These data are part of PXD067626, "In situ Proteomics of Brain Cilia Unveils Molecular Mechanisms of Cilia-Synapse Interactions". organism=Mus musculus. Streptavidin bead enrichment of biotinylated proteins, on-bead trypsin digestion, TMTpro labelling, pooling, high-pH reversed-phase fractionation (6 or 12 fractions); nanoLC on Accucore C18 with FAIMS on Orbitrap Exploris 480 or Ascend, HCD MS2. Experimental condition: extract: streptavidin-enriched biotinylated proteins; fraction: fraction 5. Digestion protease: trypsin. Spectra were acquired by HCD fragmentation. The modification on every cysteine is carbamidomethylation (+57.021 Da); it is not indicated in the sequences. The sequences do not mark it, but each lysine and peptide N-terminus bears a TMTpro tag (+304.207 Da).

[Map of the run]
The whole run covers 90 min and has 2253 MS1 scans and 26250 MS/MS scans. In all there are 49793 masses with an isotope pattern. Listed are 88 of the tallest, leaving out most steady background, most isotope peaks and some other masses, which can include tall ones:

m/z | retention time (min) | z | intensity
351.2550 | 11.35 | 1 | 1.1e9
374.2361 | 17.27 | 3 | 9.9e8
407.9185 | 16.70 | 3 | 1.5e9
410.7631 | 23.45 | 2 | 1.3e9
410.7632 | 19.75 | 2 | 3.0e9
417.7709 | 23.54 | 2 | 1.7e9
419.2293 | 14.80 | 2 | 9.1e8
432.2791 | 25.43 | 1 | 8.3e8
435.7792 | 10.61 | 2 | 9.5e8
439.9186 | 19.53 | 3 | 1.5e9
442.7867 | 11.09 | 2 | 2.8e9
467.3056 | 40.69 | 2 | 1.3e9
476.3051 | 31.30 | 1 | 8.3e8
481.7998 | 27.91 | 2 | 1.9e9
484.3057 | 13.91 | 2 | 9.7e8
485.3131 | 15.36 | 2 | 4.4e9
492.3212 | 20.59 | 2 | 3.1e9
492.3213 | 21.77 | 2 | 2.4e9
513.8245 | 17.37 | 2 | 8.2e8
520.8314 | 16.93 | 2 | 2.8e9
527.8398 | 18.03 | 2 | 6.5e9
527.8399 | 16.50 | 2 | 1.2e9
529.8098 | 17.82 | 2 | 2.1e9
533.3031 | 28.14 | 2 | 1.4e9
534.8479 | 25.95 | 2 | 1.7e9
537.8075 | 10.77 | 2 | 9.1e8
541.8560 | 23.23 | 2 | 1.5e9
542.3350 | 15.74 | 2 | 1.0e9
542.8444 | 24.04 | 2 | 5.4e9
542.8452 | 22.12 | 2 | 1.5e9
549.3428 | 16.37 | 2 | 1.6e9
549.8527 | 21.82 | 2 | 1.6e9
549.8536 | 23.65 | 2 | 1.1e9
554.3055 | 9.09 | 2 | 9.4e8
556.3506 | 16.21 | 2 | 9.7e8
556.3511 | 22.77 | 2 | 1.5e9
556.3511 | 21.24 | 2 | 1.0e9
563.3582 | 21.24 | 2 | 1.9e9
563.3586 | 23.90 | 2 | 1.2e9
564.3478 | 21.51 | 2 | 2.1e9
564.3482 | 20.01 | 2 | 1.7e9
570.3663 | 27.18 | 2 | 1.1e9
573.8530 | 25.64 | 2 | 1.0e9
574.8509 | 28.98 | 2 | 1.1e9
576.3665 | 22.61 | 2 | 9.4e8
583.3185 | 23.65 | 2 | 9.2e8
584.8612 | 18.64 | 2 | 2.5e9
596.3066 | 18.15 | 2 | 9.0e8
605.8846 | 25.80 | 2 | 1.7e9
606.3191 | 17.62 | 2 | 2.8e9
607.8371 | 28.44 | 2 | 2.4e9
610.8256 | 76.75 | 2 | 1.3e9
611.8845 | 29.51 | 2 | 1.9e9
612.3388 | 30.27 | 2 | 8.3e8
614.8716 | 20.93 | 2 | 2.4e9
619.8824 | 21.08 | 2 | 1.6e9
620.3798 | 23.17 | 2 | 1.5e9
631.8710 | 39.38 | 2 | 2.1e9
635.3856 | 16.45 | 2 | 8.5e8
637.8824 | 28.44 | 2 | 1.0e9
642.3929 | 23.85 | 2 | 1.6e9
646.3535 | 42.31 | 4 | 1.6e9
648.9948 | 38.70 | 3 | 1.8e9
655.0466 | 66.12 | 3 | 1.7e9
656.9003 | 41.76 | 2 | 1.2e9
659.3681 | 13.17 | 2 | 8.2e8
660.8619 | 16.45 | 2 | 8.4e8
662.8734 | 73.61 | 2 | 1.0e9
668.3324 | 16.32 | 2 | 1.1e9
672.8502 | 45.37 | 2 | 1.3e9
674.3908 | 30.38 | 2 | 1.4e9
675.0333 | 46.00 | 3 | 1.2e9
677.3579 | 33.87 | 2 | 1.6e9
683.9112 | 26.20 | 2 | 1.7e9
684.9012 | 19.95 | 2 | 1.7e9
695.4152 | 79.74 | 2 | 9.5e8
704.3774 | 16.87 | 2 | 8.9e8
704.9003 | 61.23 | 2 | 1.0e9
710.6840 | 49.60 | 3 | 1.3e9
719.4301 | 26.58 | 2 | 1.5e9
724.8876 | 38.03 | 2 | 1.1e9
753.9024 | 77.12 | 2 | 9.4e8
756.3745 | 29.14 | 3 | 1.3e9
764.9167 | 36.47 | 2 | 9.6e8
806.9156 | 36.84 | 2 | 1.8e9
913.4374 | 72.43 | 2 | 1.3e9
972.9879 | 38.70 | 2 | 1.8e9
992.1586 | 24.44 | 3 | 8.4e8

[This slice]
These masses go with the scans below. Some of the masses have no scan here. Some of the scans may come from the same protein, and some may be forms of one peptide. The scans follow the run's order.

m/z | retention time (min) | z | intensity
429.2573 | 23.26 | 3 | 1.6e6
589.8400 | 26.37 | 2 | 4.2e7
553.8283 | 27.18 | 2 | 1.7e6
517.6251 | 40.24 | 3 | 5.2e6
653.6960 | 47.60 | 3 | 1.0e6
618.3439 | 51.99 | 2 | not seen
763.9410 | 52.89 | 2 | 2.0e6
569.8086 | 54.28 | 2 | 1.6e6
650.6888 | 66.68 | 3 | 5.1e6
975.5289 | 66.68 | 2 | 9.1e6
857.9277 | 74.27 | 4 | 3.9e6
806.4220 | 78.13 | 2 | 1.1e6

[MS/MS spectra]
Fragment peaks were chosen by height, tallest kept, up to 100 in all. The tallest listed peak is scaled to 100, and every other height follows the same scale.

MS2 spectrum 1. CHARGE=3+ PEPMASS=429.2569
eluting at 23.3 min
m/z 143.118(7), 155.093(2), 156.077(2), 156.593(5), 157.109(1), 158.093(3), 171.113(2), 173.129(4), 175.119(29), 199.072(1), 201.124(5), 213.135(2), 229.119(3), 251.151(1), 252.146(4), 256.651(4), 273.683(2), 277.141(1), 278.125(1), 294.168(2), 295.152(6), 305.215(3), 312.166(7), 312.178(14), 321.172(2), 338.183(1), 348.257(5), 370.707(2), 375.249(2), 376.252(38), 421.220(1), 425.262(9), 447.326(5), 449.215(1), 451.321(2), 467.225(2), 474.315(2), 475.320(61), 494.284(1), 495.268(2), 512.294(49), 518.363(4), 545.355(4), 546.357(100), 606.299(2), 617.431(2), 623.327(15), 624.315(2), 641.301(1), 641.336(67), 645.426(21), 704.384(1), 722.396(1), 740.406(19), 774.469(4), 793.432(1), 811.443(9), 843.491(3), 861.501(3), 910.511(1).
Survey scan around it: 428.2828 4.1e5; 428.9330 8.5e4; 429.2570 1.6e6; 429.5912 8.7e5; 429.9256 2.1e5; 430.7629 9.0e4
Call: AVAVESIHR
Confidence: firm
Identified fragments:
ion	m/z
y1	175.119
y2	312.178
y2²⁺	156.593
y3	425.262
y3²⁺	213.135
y4	512.294
y4²⁺	256.651
y5	641.336
y5²⁺	321.172
y6	740.406
y6²⁺	370.707
y7	811.443
y8	910.511
b1	376.252
b2	475.320
b3	546.357
b4	645.426
b5	774.469
b6	861.501
y1-H2O	157.109
y1-NH3	158.093
y2-H2O	294.168
y2-NH3	295.152
y4-H2O	494.284
y4-NH3	495.268
y5-H2O	623.327
y5-NH3	624.315
y5-H2O²⁺	312.166
y6-H2O	722.396
y7-H2O	793.432
b6-H2O	843.491
a1	348.257
a2	447.326
a3	518.363
a4	617.431
internal VA-CO	143.118
internal VA	171.113
internal SI-CO	173.129
internal SI	201.124
internal VE	229.119
internal IH	251.151
internal SIH	338.183
internal ESIH	467.225
intact tag	305.215

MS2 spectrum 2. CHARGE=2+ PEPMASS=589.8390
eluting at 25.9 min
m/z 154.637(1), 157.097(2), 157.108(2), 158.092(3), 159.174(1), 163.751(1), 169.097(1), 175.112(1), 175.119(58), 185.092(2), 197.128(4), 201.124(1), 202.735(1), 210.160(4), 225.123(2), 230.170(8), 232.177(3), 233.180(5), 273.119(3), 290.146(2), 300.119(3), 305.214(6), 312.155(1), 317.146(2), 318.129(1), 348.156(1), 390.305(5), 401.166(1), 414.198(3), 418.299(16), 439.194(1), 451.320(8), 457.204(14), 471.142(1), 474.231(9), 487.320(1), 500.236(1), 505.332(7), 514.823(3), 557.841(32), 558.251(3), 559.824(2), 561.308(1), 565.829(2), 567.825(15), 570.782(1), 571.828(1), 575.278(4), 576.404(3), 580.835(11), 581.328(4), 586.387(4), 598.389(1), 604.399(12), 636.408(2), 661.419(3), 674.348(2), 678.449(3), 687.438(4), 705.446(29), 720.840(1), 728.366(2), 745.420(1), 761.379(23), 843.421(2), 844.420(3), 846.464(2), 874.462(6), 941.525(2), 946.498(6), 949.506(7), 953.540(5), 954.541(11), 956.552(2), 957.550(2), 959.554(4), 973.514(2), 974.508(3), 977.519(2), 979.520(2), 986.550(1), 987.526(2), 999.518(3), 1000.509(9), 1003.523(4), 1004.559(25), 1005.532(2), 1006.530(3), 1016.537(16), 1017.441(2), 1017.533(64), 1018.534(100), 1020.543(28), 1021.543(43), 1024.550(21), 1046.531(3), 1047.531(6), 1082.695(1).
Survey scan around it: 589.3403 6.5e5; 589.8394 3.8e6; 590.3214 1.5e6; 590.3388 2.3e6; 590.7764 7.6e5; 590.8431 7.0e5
Call: LSVTPSDR
Confidence: good
Identified fragments:
ion	m/z
y1	175.119
y2	290.146
y4	474.231
y5	575.278
y6	674.348
y7	761.379
b1	418.299
b2	505.332
b3	604.399
b4	705.446
b7	1004.559
y1-H2O	157.108
y1-NH3	158.092
y2-NH3	273.119
y4-NH3	457.204
y5-NH3	558.251
b2-H2O	487.320
b3-H2O	586.387
b4-H2O	687.438
b7-H2O	986.550
a1	390.305
a3	576.404
parent-H2O²⁺	580.835
parent-NH3²⁺	581.328
internal PSD	300.119
internal TPSD	401.166
intact tag	305.214

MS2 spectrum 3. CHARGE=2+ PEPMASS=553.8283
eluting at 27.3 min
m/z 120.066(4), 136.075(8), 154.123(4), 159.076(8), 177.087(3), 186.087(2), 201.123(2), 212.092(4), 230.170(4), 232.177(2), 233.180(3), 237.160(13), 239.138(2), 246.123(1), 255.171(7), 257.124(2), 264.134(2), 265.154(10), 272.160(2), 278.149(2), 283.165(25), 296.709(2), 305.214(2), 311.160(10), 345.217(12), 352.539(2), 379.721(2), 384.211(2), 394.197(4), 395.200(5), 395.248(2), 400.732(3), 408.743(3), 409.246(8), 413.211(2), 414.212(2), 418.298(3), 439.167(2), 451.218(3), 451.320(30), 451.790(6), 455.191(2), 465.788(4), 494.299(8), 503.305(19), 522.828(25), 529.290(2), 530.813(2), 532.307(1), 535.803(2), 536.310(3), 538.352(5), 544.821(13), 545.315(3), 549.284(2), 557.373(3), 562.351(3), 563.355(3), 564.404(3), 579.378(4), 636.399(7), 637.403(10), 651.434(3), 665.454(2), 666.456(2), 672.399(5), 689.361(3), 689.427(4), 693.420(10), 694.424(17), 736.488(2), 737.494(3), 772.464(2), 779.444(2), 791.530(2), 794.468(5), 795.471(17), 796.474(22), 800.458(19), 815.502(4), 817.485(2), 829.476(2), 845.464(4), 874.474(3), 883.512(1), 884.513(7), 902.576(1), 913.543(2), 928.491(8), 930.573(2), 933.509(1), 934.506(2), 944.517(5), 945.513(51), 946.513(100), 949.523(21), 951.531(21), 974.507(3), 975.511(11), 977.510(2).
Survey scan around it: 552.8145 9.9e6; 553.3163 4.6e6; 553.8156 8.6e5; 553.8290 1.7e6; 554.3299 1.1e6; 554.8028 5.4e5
Call: unassigned

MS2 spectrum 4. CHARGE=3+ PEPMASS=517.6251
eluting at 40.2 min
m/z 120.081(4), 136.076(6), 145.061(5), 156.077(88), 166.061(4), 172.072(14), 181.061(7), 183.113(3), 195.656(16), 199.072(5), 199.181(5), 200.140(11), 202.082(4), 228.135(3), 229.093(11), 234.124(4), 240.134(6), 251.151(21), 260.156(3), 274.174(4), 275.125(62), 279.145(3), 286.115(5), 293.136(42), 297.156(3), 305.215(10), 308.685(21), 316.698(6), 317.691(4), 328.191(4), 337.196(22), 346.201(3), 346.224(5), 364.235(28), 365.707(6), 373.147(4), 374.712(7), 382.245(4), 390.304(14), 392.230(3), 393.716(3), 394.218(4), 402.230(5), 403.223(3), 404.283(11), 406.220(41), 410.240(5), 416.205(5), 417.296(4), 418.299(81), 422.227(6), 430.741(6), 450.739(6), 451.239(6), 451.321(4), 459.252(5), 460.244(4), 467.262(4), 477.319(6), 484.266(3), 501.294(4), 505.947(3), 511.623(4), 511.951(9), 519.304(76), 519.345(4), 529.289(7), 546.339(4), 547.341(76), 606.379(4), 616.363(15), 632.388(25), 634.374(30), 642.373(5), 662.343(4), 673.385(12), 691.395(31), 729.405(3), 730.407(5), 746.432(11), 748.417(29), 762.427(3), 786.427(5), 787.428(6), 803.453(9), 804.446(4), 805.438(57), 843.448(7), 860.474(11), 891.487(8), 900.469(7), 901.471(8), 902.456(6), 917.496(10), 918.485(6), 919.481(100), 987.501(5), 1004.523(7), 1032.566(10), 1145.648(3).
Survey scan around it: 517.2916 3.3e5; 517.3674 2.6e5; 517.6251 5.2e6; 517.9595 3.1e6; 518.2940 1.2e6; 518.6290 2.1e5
Call: IESGGGNILIHH
Confidence: firm
Identified fragments:
ion	m/z
y1	156.077
y2	293.136
y3	406.220
y4	519.304
y4²⁺	260.156
y5	632.388
y5²⁺	316.698
y6	746.432
y7	803.453
y7²⁺	402.230
y8	860.474
y8²⁺	430.741
y9	917.496
y9²⁺	459.252
y10	1004.523
b1	418.299
b2	547.341
b3	634.374
b4	691.395
b5	748.417
b6	805.438
b7	919.481
b8	1032.566
b9	1145.648
y2-H2O	275.125
y4-H2O	501.294
y6-NH3	729.405
y7-NH3	786.427
y7-NH3²⁺	393.716
y8-NH3	843.448
y8-NH3²⁺	422.227
y9-NH3	900.469
y9-NH3²⁺	450.739
y10-NH3	987.501
b3-H2O	616.363
b4-H2O	673.385
b5-H2O	730.407
b6-H2O	787.428
b7-H2O	901.471
b7-NH3	902.456
a1	390.304
a2	519.345
a3	606.379
a7	891.487
parent-H2O³⁺	511.623
parent-NH3³⁺	511.951
internal SG	145.061
internal GN	172.072
internal NI-CO	200.140
internal SGG	202.082
internal NI	228.135
internal GGN	229.093
internal IH	251.151
internal GGGN	286.115
internal LIH	364.235
internal ILIH	477.319
intact tag	305.215
y9-NH3²⁺ 13C	451.239

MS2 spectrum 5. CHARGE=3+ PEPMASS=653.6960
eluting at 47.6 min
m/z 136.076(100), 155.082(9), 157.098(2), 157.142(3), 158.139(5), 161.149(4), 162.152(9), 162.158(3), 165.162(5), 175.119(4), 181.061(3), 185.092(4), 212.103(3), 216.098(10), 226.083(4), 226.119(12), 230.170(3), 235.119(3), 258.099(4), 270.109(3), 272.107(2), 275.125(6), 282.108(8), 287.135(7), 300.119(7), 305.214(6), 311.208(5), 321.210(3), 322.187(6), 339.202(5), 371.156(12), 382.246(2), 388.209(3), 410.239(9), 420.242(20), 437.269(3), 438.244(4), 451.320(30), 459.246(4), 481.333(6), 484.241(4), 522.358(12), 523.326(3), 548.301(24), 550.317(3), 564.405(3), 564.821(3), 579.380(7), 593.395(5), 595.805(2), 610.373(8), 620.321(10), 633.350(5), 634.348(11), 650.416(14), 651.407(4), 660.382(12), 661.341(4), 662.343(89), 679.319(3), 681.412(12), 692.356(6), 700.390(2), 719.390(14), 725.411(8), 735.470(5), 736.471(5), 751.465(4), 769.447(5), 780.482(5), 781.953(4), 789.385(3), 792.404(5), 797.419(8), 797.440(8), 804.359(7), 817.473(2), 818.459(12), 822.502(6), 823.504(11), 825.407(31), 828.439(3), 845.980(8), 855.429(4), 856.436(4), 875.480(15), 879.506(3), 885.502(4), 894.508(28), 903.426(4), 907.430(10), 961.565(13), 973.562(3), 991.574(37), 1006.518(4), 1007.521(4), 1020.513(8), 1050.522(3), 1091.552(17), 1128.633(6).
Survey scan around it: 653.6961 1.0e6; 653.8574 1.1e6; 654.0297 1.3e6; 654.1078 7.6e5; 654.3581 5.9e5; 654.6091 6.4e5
Call: DAEVVGMTTTGAAK
Confidence: firm
Identified fragments:
ion	m/z
y1	451.320
y2	522.358
y3	593.395
y4	650.416
y5	751.465
b1	420.242
b3	620.321
b4	719.390
b5	818.459
b6	875.480
b7	1006.518
intact tag	305.214
b7 13C	1007.521

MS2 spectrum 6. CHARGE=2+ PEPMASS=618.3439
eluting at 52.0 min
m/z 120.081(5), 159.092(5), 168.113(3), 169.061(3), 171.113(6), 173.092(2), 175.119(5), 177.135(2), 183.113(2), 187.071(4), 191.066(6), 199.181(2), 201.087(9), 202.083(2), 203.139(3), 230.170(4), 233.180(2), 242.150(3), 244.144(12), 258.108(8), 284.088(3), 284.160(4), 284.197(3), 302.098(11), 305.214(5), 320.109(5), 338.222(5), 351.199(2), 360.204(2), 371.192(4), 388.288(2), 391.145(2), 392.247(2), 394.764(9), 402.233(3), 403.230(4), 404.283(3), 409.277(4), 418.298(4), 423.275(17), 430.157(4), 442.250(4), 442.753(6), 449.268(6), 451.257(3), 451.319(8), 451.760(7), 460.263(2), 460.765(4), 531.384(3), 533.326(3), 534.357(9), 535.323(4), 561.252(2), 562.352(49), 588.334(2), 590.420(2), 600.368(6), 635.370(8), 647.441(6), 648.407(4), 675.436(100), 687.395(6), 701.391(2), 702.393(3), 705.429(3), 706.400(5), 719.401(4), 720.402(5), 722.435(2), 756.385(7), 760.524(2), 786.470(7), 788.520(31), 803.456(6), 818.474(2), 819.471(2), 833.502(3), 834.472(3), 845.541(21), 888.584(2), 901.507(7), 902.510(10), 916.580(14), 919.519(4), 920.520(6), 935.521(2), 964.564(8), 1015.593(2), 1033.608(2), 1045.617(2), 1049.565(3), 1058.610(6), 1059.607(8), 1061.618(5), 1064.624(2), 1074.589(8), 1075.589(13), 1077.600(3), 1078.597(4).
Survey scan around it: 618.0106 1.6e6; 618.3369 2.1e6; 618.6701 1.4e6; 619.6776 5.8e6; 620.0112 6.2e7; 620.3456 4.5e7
Call: SGIIIGAEGD
Confidence: firm
Identified fragments:
ion	m/z
y2	191.066
y3	320.109
y4	391.145
y6	561.252
b1	392.247
b2	449.268
b3	562.352
b4	675.436
b5	788.520
b6	845.541
b7	916.580
b8	1045.617
y3-H2O	302.098
y5-H2O	430.157
a3	534.357
a4	647.441
a5	760.524
a7	888.584
internal EG-H2O	169.061
internal GI	171.113
internal AE-CO	173.092
internal EG	187.071
internal AE	201.087
internal IGA	242.150
internal GAE	258.108
internal GII	284.197
internal IGAE	371.192
intact tag	305.214

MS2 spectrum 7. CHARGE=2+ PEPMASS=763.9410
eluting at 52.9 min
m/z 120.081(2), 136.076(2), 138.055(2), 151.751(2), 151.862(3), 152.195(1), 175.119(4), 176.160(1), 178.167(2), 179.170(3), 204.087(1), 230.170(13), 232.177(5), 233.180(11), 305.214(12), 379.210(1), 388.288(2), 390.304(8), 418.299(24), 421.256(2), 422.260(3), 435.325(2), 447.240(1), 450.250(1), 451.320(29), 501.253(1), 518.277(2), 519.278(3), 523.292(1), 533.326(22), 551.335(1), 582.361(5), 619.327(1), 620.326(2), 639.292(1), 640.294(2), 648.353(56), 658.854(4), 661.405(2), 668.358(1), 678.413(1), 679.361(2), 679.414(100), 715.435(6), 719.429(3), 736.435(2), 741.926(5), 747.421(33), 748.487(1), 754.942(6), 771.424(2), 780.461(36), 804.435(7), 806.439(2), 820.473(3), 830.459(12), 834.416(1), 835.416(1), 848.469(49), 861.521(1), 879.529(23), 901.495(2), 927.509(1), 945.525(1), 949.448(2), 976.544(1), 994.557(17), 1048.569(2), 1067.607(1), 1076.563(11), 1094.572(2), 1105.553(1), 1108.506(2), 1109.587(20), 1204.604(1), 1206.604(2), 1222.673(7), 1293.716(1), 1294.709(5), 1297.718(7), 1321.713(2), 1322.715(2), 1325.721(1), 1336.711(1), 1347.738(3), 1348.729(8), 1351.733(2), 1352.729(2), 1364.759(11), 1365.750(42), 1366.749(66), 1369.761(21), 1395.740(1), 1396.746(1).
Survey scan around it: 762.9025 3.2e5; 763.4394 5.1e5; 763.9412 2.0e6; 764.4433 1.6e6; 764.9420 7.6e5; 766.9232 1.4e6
Call: IDDVTPMK
Confidence: firm
Identified fragments:
ion	m/z
y1	451.320
y2	582.361
y3	679.414
y4	780.461
y5	879.529
y6	994.557
y7	1109.587
b1	418.299
b2	533.326
b3	648.353
b4	747.421
b5	848.469
b6	945.525
b7	1076.563
y3-H2O	661.405
y5-H2O	861.521
y6-H2O	976.544
b5-H2O	830.459
b6-H2O	927.509
a1	390.304
a4	719.429
a5	820.473
a7	1048.569
parent-H2O²⁺	754.942
intact tag	305.214

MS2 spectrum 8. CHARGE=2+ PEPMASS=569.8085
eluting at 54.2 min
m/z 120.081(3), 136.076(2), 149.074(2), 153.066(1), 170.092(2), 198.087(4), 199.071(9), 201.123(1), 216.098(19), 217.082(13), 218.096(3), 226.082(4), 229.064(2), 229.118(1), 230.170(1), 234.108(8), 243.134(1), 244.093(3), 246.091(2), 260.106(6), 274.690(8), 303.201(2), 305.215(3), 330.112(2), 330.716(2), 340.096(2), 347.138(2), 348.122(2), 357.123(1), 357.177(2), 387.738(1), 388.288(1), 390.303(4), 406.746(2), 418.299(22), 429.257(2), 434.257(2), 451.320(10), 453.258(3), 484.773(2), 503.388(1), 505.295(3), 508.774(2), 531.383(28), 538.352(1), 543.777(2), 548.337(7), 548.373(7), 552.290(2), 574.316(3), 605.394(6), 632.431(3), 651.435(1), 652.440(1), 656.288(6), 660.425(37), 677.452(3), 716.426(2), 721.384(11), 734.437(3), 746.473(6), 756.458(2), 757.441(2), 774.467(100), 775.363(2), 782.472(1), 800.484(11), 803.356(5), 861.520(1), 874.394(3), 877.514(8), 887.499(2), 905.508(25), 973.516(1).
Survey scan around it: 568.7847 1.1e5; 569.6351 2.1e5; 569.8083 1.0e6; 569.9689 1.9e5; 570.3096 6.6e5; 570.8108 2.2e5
Call: LLENMQS
Confidence: firm
Identified fragments:
ion	m/z
y2	234.108
b1	418.299
b2	531.383
b3	660.425
b4	774.467
b5	905.508
y2-H2O	216.098
y2-NH3	217.082
y3-H2O	347.138
y3-NH3	348.122
b4-H2O	756.458
b4-NH3	757.441
b5-H2O	887.499
a1	390.303
a2	503.388
a3	632.431
a4	746.473
a5	877.514
internal NM-CO	218.096
internal EN-H2O	226.082
internal LE	243.134
internal EN	244.093
internal NM	246.091
internal MQ	260.106
internal LEN	357.177
intact tag	305.215

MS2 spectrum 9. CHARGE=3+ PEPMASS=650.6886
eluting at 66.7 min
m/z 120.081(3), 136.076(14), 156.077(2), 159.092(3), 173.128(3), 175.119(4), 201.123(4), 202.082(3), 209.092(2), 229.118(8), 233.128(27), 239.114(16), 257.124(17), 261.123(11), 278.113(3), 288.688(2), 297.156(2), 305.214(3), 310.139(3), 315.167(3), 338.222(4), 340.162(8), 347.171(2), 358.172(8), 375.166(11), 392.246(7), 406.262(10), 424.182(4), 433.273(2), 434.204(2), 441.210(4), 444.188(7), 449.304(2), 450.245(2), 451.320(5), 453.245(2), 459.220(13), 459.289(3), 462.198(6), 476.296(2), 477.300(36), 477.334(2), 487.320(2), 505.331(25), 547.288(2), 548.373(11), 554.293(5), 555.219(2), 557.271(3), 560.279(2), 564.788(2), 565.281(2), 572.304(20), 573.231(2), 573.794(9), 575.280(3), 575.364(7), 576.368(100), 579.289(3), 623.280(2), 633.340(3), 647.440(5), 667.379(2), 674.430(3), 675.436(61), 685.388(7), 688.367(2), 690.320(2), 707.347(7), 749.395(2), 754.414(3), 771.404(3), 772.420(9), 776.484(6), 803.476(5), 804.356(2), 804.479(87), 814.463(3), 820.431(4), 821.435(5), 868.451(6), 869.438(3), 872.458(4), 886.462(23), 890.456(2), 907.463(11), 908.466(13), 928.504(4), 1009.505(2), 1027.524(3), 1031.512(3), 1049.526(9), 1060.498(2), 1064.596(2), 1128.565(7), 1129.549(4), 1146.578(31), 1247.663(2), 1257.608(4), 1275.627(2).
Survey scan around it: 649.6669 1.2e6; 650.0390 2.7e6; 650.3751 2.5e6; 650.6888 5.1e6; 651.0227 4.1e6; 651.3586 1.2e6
Call: SIPPDNLSIQEFQR picked at isotope +2
Confidence: good
Identified fragments:
ion	m/z
y1	175.119
y3	450.245
y4	579.289
y5	707.347
y6	820.431
y7	907.463
b1	392.246
b2	505.331
b5	814.463
b6	928.504
y5-NH3	690.320
b2-H2O	487.320
a2	477.334
imm. F	120.081
intact tag	305.214
y6 13C	821.435
y7 13C	908.466

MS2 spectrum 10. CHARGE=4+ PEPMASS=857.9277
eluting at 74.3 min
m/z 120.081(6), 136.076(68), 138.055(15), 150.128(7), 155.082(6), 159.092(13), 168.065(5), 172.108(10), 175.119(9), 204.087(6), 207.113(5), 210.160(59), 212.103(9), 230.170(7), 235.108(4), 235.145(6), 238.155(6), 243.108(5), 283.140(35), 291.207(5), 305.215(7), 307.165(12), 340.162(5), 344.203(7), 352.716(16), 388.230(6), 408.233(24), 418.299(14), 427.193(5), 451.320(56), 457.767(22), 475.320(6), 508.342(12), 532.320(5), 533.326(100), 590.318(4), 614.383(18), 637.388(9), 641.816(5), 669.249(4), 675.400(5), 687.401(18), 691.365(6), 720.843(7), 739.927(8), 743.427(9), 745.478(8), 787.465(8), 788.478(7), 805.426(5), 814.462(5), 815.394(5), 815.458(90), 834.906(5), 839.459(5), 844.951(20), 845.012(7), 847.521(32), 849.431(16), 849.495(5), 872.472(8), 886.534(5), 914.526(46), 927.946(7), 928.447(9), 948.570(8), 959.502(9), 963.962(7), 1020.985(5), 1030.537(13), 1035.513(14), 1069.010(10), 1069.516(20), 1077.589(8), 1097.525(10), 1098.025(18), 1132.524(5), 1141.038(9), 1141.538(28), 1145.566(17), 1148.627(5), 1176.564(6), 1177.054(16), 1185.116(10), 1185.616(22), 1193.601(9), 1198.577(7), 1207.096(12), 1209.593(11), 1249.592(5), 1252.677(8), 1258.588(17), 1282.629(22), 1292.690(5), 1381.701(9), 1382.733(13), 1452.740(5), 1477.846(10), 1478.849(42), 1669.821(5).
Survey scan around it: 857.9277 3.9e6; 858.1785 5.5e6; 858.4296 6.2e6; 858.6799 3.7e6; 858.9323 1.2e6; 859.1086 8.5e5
Call: LDPGQVYASGPNAWDTAVHDASEEYK
Confidence: firm
Identified fragments:
ion	m/z
y1	451.320
y2	614.383
y3	743.427
y4	872.472
y5	959.502
y6	1030.537
y7	1145.566
y8	1282.629
y8²⁺	641.816
y9	1381.701
y10	1452.740
y12²⁺	834.906
y13²⁺	927.946
y16²⁺	1069.010
y17²⁺	1097.525
y18²⁺	1141.038
y19²⁺	1176.564
b1	418.299
b2	533.326
b4	687.401
b5	815.458
b6	914.526
b7	1077.589
b8	1148.627
b10	1292.690
y18-NH3²⁺	1132.524
a5	787.465
a6	886.534
internal PG	155.082
internal YA-CO	207.113
internal PN	212.103
internal YA	235.108
internal PGQ	283.140
internal GPNA	340.162
imm. Y	136.076
imm. W	159.092
intact tag	305.215
y13²⁺ 13C	928.447
y16²⁺ 13C	1069.516
y17²⁺ 13C	1098.025

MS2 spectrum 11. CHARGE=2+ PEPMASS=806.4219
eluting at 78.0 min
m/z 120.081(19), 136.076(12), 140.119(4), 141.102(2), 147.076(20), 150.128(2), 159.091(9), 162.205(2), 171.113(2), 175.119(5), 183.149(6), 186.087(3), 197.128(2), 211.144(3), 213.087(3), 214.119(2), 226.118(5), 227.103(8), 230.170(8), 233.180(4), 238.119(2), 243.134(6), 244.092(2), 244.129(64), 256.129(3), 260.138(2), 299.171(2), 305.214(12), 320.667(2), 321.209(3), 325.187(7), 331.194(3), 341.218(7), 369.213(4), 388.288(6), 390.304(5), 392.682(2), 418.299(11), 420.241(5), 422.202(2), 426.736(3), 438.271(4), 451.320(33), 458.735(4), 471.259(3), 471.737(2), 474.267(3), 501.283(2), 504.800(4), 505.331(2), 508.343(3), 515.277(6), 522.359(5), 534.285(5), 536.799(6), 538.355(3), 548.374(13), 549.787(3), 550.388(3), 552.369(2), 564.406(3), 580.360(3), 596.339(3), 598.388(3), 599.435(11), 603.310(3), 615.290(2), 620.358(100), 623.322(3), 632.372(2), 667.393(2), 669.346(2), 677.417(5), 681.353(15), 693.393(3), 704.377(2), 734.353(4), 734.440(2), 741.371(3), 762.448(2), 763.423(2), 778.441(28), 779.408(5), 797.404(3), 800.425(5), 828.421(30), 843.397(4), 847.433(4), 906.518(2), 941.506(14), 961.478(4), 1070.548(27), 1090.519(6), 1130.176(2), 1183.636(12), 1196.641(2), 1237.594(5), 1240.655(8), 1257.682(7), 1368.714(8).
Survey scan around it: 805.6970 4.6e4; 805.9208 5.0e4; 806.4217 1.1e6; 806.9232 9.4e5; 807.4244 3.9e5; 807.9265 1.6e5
Call: DNFFIELGQPQ
Confidence: firm
Identified fragments:
ion	m/z
y1	147.076
y2	244.129
b1	420.241
b2	534.285
b3	681.353
b4	828.421
b5	941.506
b6	1070.548
b7	1183.636
b8	1240.655
b9	1368.714
y2-H2O	226.118
y2-NH3	227.103
a4	800.425
internal LGQ	299.171
imm. F	120.081
intact tag	305.214

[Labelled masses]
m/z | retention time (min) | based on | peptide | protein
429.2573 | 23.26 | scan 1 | AVAVESIHR | Mon2
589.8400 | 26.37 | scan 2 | LSVTPSDR | Ksr1
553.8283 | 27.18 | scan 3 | no label | -
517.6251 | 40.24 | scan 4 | IESGGGNILIHH | Mon2
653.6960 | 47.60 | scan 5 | DAEVVGMTTTGAAK | Znfx1
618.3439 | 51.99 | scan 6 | SGIIIGAEGD | Slc8a2
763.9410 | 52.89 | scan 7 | IDDVTPMK | Ksr1
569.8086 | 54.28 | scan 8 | LLENMQS | Mon2
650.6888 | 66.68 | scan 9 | SIPPDNLSIQEFQR picked at isotope +2 | Mon2
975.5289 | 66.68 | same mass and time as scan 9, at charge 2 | SIPPDNLSIQEFQR picked at isotope +2 | Mon2
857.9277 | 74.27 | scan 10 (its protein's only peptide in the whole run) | LDPGQVYASGPNAWDTAVHDASEEYK | Tmem222 (rests on one peptide)
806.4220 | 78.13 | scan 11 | DNFFIELGQPQ | Slc8a2

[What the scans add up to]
- Scans 1, 4, 8 and 9: 4 peptides of Protein MON2 homolog (Mon2, Q80TL7). These scans cover residues 13-19, 352-360, 1089-1100 and 1503-1516 of its 1715 residues.
- Scans 2 and 7: 2 peptides of Kinase suppressor of Ras 1 (Ksr1, Q61097). These scans cover residues 90-97 and 306-313 of its 873 residues.
- Scans 6 and 11: 2 peptides of Sodium/calcium exchanger 2 (Slc8a2, Q8K596). These scans cover residues 266-275 and 605-615 of its 921 residues.